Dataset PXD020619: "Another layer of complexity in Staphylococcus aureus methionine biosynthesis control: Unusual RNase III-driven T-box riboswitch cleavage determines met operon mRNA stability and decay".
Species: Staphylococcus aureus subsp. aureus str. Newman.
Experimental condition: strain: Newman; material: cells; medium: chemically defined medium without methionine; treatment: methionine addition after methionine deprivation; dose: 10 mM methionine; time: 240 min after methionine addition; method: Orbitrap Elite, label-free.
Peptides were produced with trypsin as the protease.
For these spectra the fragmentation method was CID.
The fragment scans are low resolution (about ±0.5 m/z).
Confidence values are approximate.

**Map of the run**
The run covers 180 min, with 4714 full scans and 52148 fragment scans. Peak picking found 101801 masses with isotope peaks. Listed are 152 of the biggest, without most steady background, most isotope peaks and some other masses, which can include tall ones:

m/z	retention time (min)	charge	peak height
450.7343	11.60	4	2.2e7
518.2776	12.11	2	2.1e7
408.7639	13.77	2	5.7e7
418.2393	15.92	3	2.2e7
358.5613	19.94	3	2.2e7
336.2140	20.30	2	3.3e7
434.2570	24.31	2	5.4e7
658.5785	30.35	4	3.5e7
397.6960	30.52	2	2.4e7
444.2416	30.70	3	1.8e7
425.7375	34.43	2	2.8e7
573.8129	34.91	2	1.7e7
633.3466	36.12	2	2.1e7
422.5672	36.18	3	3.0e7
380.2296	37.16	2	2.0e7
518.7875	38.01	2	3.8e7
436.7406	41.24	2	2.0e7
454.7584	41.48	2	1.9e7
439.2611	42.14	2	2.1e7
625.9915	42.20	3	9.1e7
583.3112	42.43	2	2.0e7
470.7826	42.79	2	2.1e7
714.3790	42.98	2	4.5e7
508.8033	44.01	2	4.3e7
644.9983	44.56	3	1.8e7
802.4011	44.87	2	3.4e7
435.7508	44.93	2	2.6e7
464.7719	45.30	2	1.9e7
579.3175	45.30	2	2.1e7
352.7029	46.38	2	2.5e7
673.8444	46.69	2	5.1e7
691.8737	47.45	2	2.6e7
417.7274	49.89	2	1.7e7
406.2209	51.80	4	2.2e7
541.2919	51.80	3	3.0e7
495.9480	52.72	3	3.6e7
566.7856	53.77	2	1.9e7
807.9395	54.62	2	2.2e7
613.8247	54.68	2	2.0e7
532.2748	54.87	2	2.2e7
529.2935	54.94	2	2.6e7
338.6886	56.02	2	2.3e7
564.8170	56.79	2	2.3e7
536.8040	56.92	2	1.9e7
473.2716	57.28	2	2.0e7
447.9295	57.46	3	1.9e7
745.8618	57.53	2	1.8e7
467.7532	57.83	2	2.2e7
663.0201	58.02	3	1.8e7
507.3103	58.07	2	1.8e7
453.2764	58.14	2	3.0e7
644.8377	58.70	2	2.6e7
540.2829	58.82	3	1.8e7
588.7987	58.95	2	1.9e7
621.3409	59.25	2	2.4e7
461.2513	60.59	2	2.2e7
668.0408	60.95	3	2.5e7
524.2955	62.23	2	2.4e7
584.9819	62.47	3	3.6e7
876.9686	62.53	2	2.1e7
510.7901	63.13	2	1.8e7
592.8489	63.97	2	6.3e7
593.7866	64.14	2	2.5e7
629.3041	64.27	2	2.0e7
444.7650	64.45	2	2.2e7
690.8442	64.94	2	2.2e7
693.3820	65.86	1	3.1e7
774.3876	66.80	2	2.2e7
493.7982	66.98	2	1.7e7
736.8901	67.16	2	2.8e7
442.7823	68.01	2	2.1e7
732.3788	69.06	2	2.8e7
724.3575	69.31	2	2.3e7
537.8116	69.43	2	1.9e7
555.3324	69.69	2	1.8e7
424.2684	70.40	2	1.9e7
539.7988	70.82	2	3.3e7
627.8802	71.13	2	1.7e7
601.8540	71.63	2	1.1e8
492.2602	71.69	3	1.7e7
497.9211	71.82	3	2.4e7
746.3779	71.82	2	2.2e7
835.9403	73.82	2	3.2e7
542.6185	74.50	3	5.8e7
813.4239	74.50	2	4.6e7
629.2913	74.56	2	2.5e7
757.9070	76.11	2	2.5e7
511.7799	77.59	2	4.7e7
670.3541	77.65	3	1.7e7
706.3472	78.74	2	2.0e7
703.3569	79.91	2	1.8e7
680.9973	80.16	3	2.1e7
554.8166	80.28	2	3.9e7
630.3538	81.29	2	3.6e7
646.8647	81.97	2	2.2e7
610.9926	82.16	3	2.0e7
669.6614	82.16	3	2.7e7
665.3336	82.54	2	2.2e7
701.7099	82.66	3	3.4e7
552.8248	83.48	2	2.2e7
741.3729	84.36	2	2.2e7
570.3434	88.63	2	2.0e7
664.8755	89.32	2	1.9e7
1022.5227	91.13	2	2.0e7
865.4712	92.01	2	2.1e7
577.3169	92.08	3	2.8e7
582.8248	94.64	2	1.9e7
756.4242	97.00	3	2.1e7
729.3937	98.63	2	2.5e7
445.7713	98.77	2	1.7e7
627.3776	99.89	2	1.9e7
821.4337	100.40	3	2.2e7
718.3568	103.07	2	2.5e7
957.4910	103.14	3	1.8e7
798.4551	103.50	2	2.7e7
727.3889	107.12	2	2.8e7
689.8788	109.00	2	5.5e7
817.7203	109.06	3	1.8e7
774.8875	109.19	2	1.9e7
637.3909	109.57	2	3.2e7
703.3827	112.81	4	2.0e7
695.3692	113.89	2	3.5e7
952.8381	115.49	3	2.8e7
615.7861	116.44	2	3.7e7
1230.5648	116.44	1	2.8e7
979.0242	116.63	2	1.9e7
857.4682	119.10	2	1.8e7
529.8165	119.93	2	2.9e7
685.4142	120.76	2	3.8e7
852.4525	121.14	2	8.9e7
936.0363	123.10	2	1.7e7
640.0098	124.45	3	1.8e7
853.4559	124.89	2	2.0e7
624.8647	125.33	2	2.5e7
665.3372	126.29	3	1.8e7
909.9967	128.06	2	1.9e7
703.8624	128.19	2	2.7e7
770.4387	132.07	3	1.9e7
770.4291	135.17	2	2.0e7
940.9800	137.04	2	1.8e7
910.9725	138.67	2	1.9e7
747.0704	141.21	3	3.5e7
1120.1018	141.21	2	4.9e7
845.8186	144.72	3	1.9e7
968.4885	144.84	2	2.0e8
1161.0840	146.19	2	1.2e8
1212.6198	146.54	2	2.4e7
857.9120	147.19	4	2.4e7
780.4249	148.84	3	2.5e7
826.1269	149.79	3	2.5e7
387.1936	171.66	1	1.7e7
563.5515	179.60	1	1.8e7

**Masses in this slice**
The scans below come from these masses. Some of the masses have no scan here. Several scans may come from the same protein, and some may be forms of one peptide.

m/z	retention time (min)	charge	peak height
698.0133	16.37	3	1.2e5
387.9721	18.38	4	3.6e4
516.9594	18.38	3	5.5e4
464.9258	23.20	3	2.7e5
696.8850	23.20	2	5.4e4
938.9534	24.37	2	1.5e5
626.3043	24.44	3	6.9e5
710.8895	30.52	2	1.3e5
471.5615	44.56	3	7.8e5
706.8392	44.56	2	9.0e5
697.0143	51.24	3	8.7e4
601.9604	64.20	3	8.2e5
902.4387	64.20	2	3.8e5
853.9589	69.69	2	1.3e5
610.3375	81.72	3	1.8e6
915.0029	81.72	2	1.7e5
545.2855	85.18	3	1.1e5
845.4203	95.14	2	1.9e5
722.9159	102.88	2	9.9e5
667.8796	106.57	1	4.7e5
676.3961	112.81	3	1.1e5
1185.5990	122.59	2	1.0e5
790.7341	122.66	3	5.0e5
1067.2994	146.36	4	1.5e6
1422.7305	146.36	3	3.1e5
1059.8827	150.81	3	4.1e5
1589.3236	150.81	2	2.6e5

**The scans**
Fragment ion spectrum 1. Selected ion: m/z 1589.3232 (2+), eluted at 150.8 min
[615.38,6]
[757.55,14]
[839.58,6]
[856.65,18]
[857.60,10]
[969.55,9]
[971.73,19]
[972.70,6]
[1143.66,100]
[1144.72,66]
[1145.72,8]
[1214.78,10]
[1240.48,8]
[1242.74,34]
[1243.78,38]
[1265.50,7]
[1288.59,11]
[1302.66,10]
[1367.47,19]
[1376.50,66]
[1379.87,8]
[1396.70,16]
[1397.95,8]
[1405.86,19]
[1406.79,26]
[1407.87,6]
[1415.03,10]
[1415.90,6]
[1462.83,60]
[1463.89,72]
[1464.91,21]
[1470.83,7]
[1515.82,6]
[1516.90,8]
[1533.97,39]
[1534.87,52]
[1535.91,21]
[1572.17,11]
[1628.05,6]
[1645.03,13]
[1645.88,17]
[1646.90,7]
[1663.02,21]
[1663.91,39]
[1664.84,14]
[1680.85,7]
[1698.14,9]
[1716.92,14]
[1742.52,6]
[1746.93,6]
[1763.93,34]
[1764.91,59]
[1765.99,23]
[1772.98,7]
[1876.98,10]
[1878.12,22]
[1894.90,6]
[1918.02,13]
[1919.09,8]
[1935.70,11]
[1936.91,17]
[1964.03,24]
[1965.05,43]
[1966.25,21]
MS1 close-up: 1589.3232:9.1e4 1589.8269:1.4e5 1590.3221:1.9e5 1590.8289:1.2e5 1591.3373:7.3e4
Putative IDs: {"TLNVPFAIADATSLTEAGYVGDDVENILLR": 0.90}
Fragment annotation: y6 757.55, y7 or b8 856.65, y8 971.73, y8 isotope 972.70, y10 1143.66, y10 isotope 1144.72, b12 1214.78, y11 1242.74, b14-H2O 1396.70, b14-NH3 1397.95, y12 1405.86, b14 1415.03, b14 isotope 1415.90, y13 1462.83, y14-NH3 1516.90, y14 1533.97, b16-NH3 1628.05, b16 1645.03, y15-NH3 1645.88, y15-NH3 isotope 1646.90, y15 1663.02, b17-H2O 1698.14, y16-NH3 1746.93, y16 1763.93, b18 1772.98, y17 1876.98, b19-H2O 1918.02, y18 1964.03

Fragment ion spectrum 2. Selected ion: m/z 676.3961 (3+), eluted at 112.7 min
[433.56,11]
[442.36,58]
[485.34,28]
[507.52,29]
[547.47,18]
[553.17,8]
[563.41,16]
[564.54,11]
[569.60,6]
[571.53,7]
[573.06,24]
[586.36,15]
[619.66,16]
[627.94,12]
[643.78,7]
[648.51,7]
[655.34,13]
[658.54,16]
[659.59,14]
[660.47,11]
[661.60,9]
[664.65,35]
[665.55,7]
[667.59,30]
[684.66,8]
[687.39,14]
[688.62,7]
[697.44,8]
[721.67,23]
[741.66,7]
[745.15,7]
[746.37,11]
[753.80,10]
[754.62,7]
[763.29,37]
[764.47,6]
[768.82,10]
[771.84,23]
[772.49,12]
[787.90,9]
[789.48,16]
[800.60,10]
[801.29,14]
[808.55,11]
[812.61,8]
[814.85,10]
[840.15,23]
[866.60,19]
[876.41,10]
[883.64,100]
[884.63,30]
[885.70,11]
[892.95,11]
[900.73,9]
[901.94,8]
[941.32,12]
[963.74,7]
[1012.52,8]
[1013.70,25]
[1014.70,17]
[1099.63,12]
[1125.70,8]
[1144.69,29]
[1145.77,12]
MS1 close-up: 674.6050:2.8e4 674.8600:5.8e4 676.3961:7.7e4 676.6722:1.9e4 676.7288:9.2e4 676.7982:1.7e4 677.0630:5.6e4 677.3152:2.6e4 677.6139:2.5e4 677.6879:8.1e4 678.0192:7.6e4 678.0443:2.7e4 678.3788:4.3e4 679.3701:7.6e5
Putative IDs: {"KLNLNAVIFMPVTTPLQK": 0.90}
Fragment annotation: y8++ 442.36, y4 485.34, b9++ 507.52, b10++ 573.06, y5 586.36, y6 or y12++ 687.39, b13++ 721.67, b8 866.60, y8 883.64, y8 isotope 884.63, b17++ or y17-H2O++ 941.32, b9 1013.70, b10 1144.69, b10 isotope 1145.77

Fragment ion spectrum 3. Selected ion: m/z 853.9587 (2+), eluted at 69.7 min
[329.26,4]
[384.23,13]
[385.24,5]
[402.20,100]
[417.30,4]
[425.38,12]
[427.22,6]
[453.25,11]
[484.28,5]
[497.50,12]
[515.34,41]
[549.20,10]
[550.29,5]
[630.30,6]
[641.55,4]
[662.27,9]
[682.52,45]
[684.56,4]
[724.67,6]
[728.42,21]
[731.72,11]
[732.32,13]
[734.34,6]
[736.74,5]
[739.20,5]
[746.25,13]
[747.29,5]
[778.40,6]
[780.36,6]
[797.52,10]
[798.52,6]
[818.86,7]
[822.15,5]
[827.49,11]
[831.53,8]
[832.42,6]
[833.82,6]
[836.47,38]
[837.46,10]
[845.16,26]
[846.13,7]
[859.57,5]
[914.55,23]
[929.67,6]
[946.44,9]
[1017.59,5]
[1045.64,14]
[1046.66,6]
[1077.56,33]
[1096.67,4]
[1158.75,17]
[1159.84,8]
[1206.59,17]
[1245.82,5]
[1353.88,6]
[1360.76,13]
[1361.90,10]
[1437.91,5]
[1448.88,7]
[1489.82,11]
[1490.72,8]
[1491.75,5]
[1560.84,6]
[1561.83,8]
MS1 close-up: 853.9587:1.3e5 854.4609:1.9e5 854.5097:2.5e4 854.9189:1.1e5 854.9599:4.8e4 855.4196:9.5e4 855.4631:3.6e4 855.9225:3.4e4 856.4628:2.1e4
Putative IDs: {"LRGAYNAISVLSDEAK": 0.99}
Fragment annotation: y3-H2O 329.26, y5 549.20, y5 isotope 550.29, y6 662.27, b7-H2O 728.42, b7 746.25, b7 isotope 747.29, y15++ 797.52, p-H2O++ 845.16, b8 859.57, b9-NH3 929.67, b9 946.44, a10 1017.59, b10 1045.64, b10 isotope 1046.66, b11 1158.75, b11 isotope 1159.84, b12 1245.82, b13 1360.76, b13 isotope 1361.90, y14 1437.91, b14 1489.82, b14 isotope 1490.72, b15 1560.84

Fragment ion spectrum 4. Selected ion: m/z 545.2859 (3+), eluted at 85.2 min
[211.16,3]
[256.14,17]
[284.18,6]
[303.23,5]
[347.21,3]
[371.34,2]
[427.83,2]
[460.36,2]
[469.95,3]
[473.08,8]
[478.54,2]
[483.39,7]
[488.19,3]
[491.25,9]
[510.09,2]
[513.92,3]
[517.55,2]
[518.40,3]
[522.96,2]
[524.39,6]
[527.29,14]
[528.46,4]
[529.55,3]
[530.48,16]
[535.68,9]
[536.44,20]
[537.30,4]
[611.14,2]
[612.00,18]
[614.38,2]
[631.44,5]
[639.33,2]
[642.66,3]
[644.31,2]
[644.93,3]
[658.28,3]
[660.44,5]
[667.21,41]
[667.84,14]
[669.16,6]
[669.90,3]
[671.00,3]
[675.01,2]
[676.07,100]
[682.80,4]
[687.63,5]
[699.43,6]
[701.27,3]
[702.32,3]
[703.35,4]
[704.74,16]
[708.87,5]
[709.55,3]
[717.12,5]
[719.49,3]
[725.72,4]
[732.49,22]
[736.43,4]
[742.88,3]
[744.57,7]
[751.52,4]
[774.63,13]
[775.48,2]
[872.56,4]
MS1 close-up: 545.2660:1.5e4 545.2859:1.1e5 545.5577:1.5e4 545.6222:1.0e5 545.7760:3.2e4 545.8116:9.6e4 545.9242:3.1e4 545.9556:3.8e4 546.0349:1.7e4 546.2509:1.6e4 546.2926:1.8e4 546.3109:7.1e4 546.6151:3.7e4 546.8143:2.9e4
Putative IDs: {"[Carbamidomethyl]-LIQAADFDIDKAEK": 0.85}
Fragment annotation: a2 256.14, b2 284.18, y3 347.21, b5-H2O 536.44, y11++ 612.00, y12-H2O++ or y12-NH3++ 667.21, y12++ 676.07, y6 703.35, y13++ 732.49

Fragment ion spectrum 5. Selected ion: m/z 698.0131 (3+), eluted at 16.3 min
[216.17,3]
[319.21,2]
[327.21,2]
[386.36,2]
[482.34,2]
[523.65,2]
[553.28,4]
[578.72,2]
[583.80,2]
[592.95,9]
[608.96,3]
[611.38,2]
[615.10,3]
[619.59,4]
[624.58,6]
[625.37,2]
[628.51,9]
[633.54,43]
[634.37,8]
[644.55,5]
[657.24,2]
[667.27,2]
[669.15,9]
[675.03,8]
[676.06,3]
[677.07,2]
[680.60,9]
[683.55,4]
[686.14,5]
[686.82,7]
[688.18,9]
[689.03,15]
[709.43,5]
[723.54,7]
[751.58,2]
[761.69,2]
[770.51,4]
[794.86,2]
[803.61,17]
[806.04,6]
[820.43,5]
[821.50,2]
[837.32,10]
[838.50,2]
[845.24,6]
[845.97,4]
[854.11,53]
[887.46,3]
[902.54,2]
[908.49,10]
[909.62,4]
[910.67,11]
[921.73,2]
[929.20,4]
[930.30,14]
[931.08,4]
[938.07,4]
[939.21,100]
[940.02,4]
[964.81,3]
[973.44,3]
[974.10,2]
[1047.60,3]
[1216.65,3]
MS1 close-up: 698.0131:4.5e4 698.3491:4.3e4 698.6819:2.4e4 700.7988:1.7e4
Putative IDs: {"SKGITC[Carbamidomethyl]ASAGNHAQGVAYTAK": 0.99}
Fragment annotation: b2 216.17, y3 319.21, b4 386.36, y4 482.34, y5 553.28, b12++ 592.95, y12++ 608.96, b13++ 628.51, y13++ 644.55, y20+++ 669.15, y14++ 688.18, y7 709.43, y15++ 723.54, b16++ 770.51, y16++ 803.61, b17++ 806.04, y8-NH3 820.43, y8-NH3 isotope 821.50, y8 837.32, y8 isotope 838.50, y17++ 854.11, b18++ 887.46, y9 908.49, y9 isotope 909.62, y18++ 910.67, y19-H2O++ or y19-NH3++ 930.30, b19++ 938.07, y19++ 939.21, b20++ 973.44, b11 1047.60, y12 1216.65

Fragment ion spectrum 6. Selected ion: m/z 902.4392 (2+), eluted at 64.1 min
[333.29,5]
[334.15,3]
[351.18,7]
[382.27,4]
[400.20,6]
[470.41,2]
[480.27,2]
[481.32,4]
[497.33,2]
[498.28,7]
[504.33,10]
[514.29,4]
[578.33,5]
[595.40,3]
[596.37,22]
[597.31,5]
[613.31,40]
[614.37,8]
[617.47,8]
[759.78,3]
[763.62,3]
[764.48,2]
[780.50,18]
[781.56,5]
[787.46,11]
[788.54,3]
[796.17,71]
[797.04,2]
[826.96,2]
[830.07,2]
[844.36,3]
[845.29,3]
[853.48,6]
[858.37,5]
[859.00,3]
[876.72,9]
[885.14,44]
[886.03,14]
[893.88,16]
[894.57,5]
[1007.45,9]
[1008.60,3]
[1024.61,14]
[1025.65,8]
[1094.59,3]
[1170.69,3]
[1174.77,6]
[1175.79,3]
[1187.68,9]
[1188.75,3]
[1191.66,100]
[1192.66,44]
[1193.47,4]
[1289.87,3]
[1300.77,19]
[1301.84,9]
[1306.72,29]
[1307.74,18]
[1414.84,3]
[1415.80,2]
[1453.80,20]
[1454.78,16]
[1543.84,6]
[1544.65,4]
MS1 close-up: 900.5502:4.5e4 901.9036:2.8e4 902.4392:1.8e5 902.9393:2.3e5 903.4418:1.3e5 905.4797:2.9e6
Putative IDs: {"VNHFDPSNIYINENK": 0.99}
Fragment annotation: b3-H2O 333.29, b3 351.18, a4 470.41, b4-H2O 480.27, b4-NH3 481.32, b4 498.28, y4 504.33, b5-H2O 595.40, b5-NH3 596.37, b5-NH3 isotope 597.31, b5 613.31, b5 isotope 614.37, y5 617.47, y6 780.50, y6 isotope 781.56, y13++ 796.17, y8 or b9-NH3 1007.45, b9 1024.61, b9 isotope 1025.65, y9 1094.59, b10-NH3 1170.69, y10-NH3 1174.77, y10-NH3 isotope 1175.79, b10 1187.68, b10 isotope 1188.75, y10 1191.66, y10 isotope 1192.66, b11 1300.77, b11 isotope 1301.84, y11 1306.72, y11 isotope 1307.74, b12 1414.84, b12 isotope 1415.80, y12 1453.80, y12 isotope 1454.78, b13 1543.84, b13 isotope 1544.65

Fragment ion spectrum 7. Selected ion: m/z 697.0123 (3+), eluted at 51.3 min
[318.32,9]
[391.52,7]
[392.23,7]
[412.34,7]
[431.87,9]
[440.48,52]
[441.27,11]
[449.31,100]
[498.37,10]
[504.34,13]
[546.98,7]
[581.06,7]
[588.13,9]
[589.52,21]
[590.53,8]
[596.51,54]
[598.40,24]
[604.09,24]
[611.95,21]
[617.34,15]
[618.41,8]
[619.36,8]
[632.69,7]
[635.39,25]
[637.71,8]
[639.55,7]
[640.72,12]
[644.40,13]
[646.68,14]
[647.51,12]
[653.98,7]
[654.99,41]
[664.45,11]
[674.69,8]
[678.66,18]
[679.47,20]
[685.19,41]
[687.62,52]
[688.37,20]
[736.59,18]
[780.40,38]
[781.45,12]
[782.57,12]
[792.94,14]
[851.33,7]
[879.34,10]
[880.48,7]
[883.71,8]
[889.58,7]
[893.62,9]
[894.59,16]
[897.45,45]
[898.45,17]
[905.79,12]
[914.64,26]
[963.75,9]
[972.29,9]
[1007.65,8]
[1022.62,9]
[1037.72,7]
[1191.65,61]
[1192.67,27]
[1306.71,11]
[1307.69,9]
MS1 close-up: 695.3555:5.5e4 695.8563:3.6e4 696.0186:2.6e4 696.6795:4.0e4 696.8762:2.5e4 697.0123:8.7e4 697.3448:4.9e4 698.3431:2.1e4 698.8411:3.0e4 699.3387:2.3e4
Putative IDs: {"QRVNHFDPSNIYINENK at M+1": 0.98}
Fragment annotation: b5++ 318.32, b7++ 449.31, b4 498.37, y4 or y8++ 504.34, b10-H2O++ 589.52, y10++ 596.51, b10++ 598.40, y5 617.34, b5 635.39, b11++ 654.99, b12++ 736.59, y6 780.40, y6 isotope 781.45, b13++ 792.94, b7-H2O 879.34, y7 or y15-H2O++ 893.62, b7 897.45, b7 isotope 898.45, b15++ 914.64, y8 1007.65, y10 1191.65, y10 isotope 1192.67, y11 1306.71, y11 isotope 1307.69

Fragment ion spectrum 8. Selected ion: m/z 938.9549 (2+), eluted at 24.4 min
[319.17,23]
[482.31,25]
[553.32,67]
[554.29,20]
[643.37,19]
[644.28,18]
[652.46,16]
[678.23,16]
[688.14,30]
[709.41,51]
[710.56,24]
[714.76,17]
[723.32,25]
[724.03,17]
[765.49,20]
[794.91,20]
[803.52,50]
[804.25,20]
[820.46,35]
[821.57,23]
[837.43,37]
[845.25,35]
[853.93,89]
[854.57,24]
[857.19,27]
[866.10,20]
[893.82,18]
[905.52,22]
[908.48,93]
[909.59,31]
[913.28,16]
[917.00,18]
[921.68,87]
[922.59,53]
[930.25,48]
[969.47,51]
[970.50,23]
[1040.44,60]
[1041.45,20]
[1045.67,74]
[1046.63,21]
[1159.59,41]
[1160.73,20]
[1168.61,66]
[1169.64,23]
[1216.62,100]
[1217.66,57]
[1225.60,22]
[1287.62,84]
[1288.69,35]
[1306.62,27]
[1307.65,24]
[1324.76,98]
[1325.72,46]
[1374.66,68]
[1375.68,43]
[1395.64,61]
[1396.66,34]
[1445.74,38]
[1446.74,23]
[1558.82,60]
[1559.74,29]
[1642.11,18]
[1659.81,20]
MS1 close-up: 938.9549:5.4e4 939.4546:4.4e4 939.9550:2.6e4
Compared with scan 5, the neutral mass is about 215.12 Da lighter. Shared peaks include scan 5's y7, y8, y9, y12, y14++, y15++, y16++ and y17++. Moved by the same mass, divided by the ion's charge: scan 5's b20++ to 866.10 (b18++ here).
Putative IDs: {"GITC[Carbamidomethyl]ASAGNHAQGVAYTAK": 0.99}
Fragment annotation: y3 319.17, y4 482.31, y5 553.32, y5 isotope 554.29, b7-H2O 643.37, y6 652.46, y14++ 688.14, y7 709.41, y7 isotope 710.56, y15++ 723.32, y16++ 803.52, y8-NH3 820.46, y8-NH3 isotope 821.57, y8 837.43, y17++ 853.93, b18++ 866.10, y9 908.48, y9 isotope 909.59, p-H2O++ 930.25, b10 969.47, b10 isotope 970.50, b11 1040.44, b11 isotope 1041.45, y10 1045.67, y10 isotope 1046.63, y11 1159.59, y11 isotope 1160.73, b12 1168.61, b12 isotope 1169.64, y12 1216.62, y12 isotope 1217.66, b13 1225.60, y13 1287.62, y13 isotope 1288.69, b14-H2O 1306.62, b14-H2O isotope 1307.65, b14 1324.76, b14 isotope 1325.72, y14 1374.66, y14 isotope 1375.68, b15 1395.64, b15 isotope 1396.66, y15 1445.74, y15 isotope 1446.74, b16 1558.82, b16 isotope 1559.74, b17 1659.81

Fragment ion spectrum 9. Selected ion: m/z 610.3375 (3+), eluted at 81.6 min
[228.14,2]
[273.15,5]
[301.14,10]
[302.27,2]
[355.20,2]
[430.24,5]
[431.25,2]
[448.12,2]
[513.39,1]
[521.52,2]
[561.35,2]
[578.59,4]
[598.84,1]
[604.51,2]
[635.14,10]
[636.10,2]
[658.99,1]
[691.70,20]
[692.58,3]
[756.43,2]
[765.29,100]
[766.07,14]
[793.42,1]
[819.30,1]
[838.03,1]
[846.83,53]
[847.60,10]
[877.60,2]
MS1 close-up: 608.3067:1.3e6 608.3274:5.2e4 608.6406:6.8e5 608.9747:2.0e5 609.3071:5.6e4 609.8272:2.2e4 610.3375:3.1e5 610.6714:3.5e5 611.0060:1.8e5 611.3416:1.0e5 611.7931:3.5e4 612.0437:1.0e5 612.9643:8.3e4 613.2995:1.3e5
Putative IDs: {"HYFILNFPQRPGALR": 0.99}
Fragment annotation: a2 273.15, b2 301.14, b3-H2O 430.24, b3-H2O isotope 431.25, y10++ 578.59, p-H2O+++ 604.51, y11++ 635.14, y12++ 691.70, y13++ 765.29, y14++ 846.83

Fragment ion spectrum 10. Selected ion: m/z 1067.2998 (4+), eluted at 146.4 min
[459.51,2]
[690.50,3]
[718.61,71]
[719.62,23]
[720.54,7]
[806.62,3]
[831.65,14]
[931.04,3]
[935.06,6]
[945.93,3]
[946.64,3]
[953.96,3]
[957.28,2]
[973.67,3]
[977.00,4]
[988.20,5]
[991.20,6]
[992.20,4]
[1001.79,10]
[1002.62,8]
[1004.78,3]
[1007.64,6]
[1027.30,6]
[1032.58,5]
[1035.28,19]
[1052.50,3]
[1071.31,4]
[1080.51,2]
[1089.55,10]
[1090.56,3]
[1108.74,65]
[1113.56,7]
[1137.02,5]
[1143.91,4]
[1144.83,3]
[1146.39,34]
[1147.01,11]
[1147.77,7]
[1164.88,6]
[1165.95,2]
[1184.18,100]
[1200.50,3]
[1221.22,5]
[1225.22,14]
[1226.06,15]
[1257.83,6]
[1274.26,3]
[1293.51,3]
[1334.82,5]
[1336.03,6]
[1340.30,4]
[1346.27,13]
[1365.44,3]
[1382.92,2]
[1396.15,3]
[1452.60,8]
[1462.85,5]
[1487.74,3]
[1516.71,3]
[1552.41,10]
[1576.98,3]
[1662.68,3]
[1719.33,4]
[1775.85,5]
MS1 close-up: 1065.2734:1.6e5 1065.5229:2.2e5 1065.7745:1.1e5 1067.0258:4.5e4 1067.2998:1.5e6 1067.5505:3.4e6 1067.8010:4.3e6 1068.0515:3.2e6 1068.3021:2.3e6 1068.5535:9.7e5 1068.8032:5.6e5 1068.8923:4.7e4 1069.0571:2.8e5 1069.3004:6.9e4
Putative IDs: {"VIGFSSNEADKYDEQALLAQIRPEDLQAYGLIPEFIGR": 0.90}
Fragment annotation: y6 718.61, y6 isotope 719.62, y7 831.65, b18++ 991.20, y9 1001.79, b28+++ 1035.28, b29+++ 1089.55, y20++ 1143.91, b31+++ 1146.39, b21++ or y10-H2O 1147.01, y10 1164.88, y10 isotope 1165.95, y21++ 1200.50, b22++ 1225.22, b25++ 1396.15, b26++ 1452.60, b27++ 1516.71

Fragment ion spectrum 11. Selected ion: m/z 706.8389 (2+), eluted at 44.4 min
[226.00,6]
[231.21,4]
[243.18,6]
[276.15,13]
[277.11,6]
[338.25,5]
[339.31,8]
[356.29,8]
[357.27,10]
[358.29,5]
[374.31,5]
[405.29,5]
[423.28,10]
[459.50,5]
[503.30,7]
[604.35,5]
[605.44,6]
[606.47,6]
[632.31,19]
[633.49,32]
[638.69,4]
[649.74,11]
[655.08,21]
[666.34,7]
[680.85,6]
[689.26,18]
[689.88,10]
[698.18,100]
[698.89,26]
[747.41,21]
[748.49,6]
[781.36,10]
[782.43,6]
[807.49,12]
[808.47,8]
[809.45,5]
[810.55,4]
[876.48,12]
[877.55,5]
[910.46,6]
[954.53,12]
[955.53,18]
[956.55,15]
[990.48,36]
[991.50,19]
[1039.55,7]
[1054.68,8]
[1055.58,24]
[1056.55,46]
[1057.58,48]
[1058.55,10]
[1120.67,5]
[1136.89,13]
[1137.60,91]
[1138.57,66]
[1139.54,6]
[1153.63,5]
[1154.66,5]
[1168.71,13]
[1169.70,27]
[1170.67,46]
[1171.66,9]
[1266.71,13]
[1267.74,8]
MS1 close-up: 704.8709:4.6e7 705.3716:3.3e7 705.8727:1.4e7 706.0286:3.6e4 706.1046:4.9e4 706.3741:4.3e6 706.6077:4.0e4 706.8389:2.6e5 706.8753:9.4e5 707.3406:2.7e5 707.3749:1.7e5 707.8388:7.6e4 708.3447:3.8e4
Putative IDs: {"FKFNEDEENLK": 0.99}
Fragment annotation: y2-NH3 243.18, b2 276.15, y3-H2O 356.29, y3-NH3 357.27, y3 374.31, b3-H2O 405.29, b3 423.28, y4 503.30, y5 632.31, y10++ 633.49, b5 666.34, p-H2O++ 698.18, y6 747.41, y6 isotope 748.49, b6 781.36, b6 isotope 782.43, y7 876.48, y7 isotope 877.55, b7 910.46, y8 990.48, y8 isotope 991.50, b8 1039.55, y9-NH3 1120.67, y9 1137.60, y9 isotope 1138.57, b9 1153.63, b10 1266.71, b10 isotope 1267.74

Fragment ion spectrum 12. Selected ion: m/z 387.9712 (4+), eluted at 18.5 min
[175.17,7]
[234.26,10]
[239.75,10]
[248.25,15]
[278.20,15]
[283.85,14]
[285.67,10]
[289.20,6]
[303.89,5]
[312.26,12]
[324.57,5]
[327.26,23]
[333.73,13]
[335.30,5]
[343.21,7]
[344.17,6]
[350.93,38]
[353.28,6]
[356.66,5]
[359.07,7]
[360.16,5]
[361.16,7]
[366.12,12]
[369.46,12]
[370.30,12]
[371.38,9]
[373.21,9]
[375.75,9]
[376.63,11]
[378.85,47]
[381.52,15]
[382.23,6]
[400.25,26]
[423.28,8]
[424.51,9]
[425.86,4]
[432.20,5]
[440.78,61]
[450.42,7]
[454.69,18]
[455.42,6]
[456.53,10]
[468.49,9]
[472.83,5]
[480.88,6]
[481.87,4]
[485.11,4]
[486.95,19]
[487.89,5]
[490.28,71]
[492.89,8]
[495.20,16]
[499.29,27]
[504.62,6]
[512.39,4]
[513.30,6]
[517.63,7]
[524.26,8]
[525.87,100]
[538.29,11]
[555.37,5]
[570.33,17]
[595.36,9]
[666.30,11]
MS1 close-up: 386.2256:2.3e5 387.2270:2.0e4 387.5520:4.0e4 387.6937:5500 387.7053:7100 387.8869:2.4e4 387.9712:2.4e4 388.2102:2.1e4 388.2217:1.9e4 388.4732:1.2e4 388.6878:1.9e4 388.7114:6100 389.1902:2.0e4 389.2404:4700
Putative IDs: {"KSLAVAVYNHYKR": 0.90}
Fragment annotation: y1 175.17, b6++ 285.67, b3-NH3 312.26, b7++ 335.30, y8+++ 350.93, b4-H2O 382.23, b4 400.25, y6++ 440.78, y7++ 490.28, b5 499.29, y8++ 525.87, b6 570.33

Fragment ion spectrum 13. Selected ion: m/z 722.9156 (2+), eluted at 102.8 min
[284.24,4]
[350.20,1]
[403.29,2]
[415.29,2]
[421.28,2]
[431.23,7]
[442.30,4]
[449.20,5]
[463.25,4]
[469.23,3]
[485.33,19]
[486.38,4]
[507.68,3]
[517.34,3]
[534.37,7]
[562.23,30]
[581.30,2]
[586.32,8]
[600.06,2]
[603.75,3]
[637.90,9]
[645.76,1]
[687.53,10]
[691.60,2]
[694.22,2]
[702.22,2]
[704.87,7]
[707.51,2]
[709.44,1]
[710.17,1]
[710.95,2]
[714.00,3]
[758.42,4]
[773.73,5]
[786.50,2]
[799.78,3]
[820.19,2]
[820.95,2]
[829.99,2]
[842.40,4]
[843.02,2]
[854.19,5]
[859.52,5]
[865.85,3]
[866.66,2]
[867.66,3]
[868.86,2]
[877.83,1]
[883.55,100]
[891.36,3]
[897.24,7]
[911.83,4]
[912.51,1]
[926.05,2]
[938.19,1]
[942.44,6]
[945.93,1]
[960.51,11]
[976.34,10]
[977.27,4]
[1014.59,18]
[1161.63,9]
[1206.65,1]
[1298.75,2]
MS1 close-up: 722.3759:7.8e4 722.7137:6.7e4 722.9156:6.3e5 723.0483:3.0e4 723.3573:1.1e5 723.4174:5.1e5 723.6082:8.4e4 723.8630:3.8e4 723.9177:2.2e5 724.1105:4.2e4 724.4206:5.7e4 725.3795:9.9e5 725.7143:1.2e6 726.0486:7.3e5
Compared with scan 2, this peptide measures about 582.35 Da lighter. Shared peaks include that scan's y4, y5, y8 and y8++. Shifted by that mass: scan 2's b8 to 284.24 (b3 here), b9 to 431.23 (b4 here), b10 to 562.23 (b5 here).
Putative IDs: {"AVIFMPVTTPLQK": 0.99}
Fragment annotation: b3 284.24, a4 403.29, b4 431.23, y8++ 442.30, y4 485.33, y4 isotope 486.38, y9++ 507.68, a5 534.37, b5 562.23, y5 586.32, y11++ 637.90, y6 or y12++ 687.53, p-H2O++ 714.00, b7 758.42, y7 786.50, b8-NH3 842.40, b8 859.52, y8 883.55, b9-H2O 942.44, b9 960.51, y9 1014.59, y10 1161.63, b12 1298.75

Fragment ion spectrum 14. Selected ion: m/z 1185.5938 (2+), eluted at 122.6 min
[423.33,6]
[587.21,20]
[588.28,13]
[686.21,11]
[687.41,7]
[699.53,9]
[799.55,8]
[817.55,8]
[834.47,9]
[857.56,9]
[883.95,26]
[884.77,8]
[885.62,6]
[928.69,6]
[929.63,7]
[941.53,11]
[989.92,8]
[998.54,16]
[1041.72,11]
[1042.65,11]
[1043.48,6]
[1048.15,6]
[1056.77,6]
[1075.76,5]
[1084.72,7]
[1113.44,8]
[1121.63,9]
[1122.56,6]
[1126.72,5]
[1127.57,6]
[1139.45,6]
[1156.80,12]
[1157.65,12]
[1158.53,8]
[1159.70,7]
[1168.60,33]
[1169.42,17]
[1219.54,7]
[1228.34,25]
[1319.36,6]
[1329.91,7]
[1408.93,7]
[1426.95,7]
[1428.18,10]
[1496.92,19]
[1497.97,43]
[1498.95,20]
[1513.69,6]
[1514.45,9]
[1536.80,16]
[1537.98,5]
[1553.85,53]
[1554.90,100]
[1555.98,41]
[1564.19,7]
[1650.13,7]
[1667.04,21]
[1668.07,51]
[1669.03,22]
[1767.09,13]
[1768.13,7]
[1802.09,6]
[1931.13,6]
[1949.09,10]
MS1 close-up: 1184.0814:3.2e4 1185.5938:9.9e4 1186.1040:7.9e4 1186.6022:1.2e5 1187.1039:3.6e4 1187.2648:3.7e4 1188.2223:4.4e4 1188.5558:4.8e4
Putative IDs: {"EFVNDVLGPQDDITKFEYLK": 0.90}
Fragment annotation: y3 423.33, y5 699.53, b7-H2O 799.55, b7 817.55, b8-NH3 857.56, y15++ 883.95, y7 928.69, y8 1041.72, y9 1156.80, b12 1329.91, y12 1496.92, y13-NH3 1536.80, y13-NH3 isotope 1537.98, y13 1553.85, y14 1667.04, b16-NH3 1802.09, b17-NH3 1931.13

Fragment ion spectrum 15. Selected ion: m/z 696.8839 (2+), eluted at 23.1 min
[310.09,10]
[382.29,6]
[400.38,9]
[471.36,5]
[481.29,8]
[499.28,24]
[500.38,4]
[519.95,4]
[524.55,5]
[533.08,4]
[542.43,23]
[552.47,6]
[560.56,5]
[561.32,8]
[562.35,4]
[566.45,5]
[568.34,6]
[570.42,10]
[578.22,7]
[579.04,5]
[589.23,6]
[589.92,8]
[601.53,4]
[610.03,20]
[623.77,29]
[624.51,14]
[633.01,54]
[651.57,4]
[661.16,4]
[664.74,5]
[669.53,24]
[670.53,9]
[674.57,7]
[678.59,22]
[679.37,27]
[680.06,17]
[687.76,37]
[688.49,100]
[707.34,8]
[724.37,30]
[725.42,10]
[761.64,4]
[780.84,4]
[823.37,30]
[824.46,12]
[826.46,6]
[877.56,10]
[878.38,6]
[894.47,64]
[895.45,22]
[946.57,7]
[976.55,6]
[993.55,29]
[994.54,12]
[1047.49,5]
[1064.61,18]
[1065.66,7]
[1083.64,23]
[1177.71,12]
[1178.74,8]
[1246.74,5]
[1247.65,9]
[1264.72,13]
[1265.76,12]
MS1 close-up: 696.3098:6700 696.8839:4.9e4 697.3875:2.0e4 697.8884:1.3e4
Against scan 12, the neutral mass is about 156.10 Da lighter. The peaks in common include scan 12's b4, b5 and b6.
Putative IDs: {"KSLAVAVYNHYK": 0.99}
Fragment annotation: y2 310.09, b4-H2O 382.29, b4 400.38, a5 471.36, b5-H2O 481.29, b5 499.28, b5 isotope 500.38, a6 or b10++ 542.43, b6-H2O 552.47, y4 561.32, b6 570.42, y11++ 633.01, b7-H2O 651.57, b7 669.53, b7 isotope 670.53, p-H2O++ 687.76, y5-NH3 707.34, y5 724.37, y5 isotope 725.42, y6 823.37, y6 isotope 824.46, y7 894.47, y7 isotope 895.45, b9 946.57, y8-NH3 976.55, y8 993.55, y8 isotope 994.54, y9-NH3 1047.49, y9 1064.61, b10 1083.64, y10 1177.71, y10 isotope 1178.74, y11-NH3 1247.65, y11 1264.72, y11 isotope 1265.76

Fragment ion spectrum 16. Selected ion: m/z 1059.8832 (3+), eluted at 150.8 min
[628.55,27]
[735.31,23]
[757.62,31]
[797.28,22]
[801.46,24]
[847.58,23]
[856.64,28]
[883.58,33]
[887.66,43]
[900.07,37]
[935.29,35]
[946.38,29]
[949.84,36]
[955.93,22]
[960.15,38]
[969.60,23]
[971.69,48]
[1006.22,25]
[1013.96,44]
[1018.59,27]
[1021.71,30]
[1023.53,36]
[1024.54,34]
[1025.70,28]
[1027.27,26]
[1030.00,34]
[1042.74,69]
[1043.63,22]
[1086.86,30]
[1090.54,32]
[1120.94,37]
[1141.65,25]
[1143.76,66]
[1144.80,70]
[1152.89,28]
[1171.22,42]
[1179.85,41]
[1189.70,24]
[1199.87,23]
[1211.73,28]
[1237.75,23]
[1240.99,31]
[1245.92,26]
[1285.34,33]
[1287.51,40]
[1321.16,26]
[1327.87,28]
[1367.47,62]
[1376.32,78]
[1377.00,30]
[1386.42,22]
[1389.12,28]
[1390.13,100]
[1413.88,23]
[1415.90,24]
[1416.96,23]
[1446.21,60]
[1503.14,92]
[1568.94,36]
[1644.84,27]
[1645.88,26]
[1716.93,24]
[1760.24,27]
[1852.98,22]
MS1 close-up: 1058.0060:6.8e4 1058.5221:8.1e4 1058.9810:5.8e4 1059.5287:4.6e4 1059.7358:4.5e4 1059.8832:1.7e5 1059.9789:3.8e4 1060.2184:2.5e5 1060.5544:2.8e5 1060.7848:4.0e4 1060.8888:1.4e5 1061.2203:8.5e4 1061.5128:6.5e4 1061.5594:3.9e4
Same neutral mass as scan 1, in a different charge state and at about the same time. The peaks in common include that scan's b16, y6, y8 and y10.
Putative IDs: {"TLNVPFAIADATSLTEAGYVGDDVENILLR": 0.90}
Fragment annotation: y5 628.55, y6 757.62, y7 or b8 856.64, y8 971.69, b10 1042.74, b10 isotope 1043.63, y9 1086.86, y10 1143.76, b23-H2O++ or y22-H2O++ 1152.89, b27++ 1389.12, b28++ 1446.21, b16 1644.84, b16 isotope 1645.88

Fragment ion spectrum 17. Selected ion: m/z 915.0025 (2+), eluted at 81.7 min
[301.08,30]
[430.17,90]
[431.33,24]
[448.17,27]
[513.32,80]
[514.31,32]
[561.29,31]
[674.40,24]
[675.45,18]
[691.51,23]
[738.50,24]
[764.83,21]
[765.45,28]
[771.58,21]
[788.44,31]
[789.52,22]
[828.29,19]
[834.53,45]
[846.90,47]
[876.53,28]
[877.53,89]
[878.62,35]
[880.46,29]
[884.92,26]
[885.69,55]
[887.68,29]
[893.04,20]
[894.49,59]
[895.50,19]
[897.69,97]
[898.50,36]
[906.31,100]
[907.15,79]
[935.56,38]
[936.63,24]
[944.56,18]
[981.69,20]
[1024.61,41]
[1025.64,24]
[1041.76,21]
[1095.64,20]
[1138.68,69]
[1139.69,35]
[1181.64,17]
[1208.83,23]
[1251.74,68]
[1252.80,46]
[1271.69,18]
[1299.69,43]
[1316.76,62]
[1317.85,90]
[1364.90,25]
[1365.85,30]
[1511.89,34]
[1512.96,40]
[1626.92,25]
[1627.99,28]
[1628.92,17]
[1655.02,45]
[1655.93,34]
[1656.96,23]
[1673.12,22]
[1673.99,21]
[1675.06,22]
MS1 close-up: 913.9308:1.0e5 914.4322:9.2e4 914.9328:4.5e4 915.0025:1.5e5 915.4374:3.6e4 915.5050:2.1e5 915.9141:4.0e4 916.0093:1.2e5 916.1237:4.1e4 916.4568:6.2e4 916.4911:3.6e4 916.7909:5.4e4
The same neutral mass as scan 9, in a different charge state and at about the same time. Recurring here: that scan's b2, y12++ and y14++.
Putative IDs: {"HYFILNFPQRPGALR": 0.99}
Fragment annotation: b2 301.08, b3-H2O 430.17, b3-H2O isotope 431.33, b3 448.17, y5 513.32, y5 isotope 514.31, b4 561.29, b5 674.40, y12++ 691.51, b6-NH3 or b13++ 771.58, b6 788.44, b14++ 828.29, y14++ 846.90, y8-H2O 876.53, y8 894.49, y8 isotope 895.50, p-H2O++ 906.31, b7 935.56, b7 isotope 936.63, y9 1041.76, b10 1316.76, y12-NH3 1364.90, a14 1626.92, b14 1655.02, b14 isotope 1655.93

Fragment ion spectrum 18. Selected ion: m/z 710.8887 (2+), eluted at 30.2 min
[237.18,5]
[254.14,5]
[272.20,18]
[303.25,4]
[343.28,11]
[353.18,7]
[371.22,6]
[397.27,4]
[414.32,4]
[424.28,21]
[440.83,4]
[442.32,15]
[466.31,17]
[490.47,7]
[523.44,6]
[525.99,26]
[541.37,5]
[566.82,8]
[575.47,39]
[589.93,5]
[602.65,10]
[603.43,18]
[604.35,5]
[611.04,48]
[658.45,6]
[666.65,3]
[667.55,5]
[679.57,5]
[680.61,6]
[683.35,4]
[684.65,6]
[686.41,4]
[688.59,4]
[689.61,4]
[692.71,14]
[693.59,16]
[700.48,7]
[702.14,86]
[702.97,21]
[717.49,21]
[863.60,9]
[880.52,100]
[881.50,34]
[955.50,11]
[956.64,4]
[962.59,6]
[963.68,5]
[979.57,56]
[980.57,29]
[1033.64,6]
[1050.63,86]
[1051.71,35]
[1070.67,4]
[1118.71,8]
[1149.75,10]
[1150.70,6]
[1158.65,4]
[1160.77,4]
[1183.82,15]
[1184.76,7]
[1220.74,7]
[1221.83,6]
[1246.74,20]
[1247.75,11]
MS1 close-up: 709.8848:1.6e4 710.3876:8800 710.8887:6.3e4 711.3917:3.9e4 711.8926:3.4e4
Compared with scan 12, the neutral mass is about 128.09 Da lighter. Recurring here: scan 12's y6++, y7++ and y8++. Moved by the same mass: that scan's b4 to 272.20 (b3 here), b5 to 371.22 (b4 here), b6 to 442.32 (b5 here).
Putative IDs: {"SLAVAVYNHYKR": 0.99}
Fragment annotation: b3-H2O 254.14, b3 272.20, y2 303.25, a4 343.28, b4 371.22, a5 414.32, b5-H2O 424.28, y6++ 440.83, b5 442.32, y3 466.31, y7++ 490.47, b6-H2O 523.44, y8++ 525.99, b6 541.37, y9++ 575.47, y4 603.43, y4 isotope 604.35, y10++ 611.04, y11++ 667.55, b7-H2O 686.41, y5-NH3 700.48, p-H2O++ 702.14, y5 717.49, y6 880.52, y6 isotope 881.50, b9 955.50, b9 isotope 956.64, y7-NH3 962.59, y7 979.57, y7 isotope 980.57, y8-NH3 1033.64, y8 1050.63, y8 isotope 1051.71, b10 1118.71, y9 1149.75, y9 isotope 1150.70, y10 1220.74, y10 isotope 1221.83, b11 1246.74, b11 isotope 1247.75

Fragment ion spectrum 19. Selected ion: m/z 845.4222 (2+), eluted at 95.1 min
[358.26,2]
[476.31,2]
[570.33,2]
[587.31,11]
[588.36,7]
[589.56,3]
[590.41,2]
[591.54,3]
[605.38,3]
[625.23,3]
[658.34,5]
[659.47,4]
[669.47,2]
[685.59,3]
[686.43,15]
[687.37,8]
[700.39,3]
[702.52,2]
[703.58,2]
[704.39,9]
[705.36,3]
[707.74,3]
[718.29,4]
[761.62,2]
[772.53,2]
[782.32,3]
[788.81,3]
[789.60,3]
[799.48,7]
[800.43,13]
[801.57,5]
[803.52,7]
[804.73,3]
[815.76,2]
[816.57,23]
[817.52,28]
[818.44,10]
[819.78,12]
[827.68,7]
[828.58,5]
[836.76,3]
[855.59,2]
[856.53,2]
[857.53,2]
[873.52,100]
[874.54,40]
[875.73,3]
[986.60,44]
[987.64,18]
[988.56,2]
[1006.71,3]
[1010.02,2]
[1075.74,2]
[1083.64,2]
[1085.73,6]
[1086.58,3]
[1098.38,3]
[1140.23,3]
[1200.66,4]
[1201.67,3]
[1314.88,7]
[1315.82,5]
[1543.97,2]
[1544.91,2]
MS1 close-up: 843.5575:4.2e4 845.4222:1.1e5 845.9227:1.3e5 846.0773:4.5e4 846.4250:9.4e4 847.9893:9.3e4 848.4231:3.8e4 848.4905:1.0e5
Relative to scan 14, this peptide measures about 680.34 Da lighter. The peaks in common include scan 14's b7. Shifted by that mass: scan 14's y9 to 476.31 (y4 here), y12 to 816.57 (y7 here), y13 to 873.52 (y8 here), y14 to 986.60 (y9 here).
Putative IDs: {"EFVNDVLGPQDDITK": 0.99}
Fragment annotation: b3-H2O 358.26, y4 476.31, b5-H2O 587.31, y5 591.54, b5 605.38, b6-H2O 686.43, y6-NH3 702.52, b6 704.39, b6 isotope 705.36, a7 789.60, b7-NH3 800.43, b7-NH3 isotope 801.57, y7 816.57, b7 817.52, b7 isotope 818.44, y8-H2O 855.59, b8-NH3 857.53, y8 873.52, y9 986.60, y9 isotope 987.64, y10 1085.73, y10 isotope 1086.58, y11 1200.66, y11 isotope 1201.67, y12 1314.88, y12 isotope 1315.82

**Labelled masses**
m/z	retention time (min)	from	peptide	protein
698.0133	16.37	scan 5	SKGITC[Carbamidomethyl]ASAGNHAQGVAYTAK	ilvA
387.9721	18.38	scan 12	KSLAVAVYNHYKR	clpX
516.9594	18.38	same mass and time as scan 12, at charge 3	KSLAVAVYNHYKR	clpX
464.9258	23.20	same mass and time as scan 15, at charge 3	KSLAVAVYNHYK	clpX
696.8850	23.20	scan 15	KSLAVAVYNHYK	clpX
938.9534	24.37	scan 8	GITC[Carbamidomethyl]ASAGNHAQGVAYTAK	ilvA
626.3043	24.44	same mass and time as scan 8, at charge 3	GITC[Carbamidomethyl]ASAGNHAQGVAYTAK	ilvA
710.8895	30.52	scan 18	SLAVAVYNHYKR	clpX
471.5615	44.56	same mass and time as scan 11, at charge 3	FKFNEDEENLK	clpX
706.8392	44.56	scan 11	FKFNEDEENLK	clpX
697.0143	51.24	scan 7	QRVNHFDPSNIYINENK at M+1	ilvA
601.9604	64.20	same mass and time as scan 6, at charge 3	VNHFDPSNIYINENK	ilvA
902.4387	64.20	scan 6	VNHFDPSNIYINENK	ilvA
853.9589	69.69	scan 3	LRGAYNAISVLSDEAK	ilvA
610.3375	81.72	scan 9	HYFILNFPQRPGALR	ilvA
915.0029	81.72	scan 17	HYFILNFPQRPGALR	ilvA
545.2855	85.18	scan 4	[Carbamidomethyl]-LIQAADFDIDKAEK	clpX
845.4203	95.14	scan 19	EFVNDVLGPQDDITK	ilvA
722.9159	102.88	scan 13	AVIFMPVTTPLQK	ilvA
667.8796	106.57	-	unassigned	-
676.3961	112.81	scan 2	KLNLNAVIFMPVTTPLQK	ilvA
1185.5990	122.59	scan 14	EFVNDVLGPQDDITKFEYLK	ilvA
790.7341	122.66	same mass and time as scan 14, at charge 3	EFVNDVLGPQDDITKFEYLK	ilvA
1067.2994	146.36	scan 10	VIGFSSNEADKYDEQALLAQIRPEDLQAYGLIPEFIGR	clpX
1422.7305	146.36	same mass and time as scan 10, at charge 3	VIGFSSNEADKYDEQALLAQIRPEDLQAYGLIPEFIGR	clpX
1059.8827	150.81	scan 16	TLNVPFAIADATSLTEAGYVGDDVENILLR	clpX
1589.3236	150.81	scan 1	TLNVPFAIADATSLTEAGYVGDDVENILLR	clpX

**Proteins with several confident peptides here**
- Scans 1, 4, 10, 11, 12, 15, 16 and 18: 7 peptides of ATP-dependent Clp protease ATP-binding subunit ClpX (clpX, A6QHK8). These scans cover residues 2-12, 83-95, 133-176 and 264-301 of its 420 residues.
- Scans 2, 3, 5, 6, 7, 8, 9, 13, 14, 17 and 19: 10 peptides of L-threonine dehydratase biosynthetic IlvA (ilvA, Q99SJ1). These scans cover residues 57-111, 339-373 and 399-415 of its 422 residues.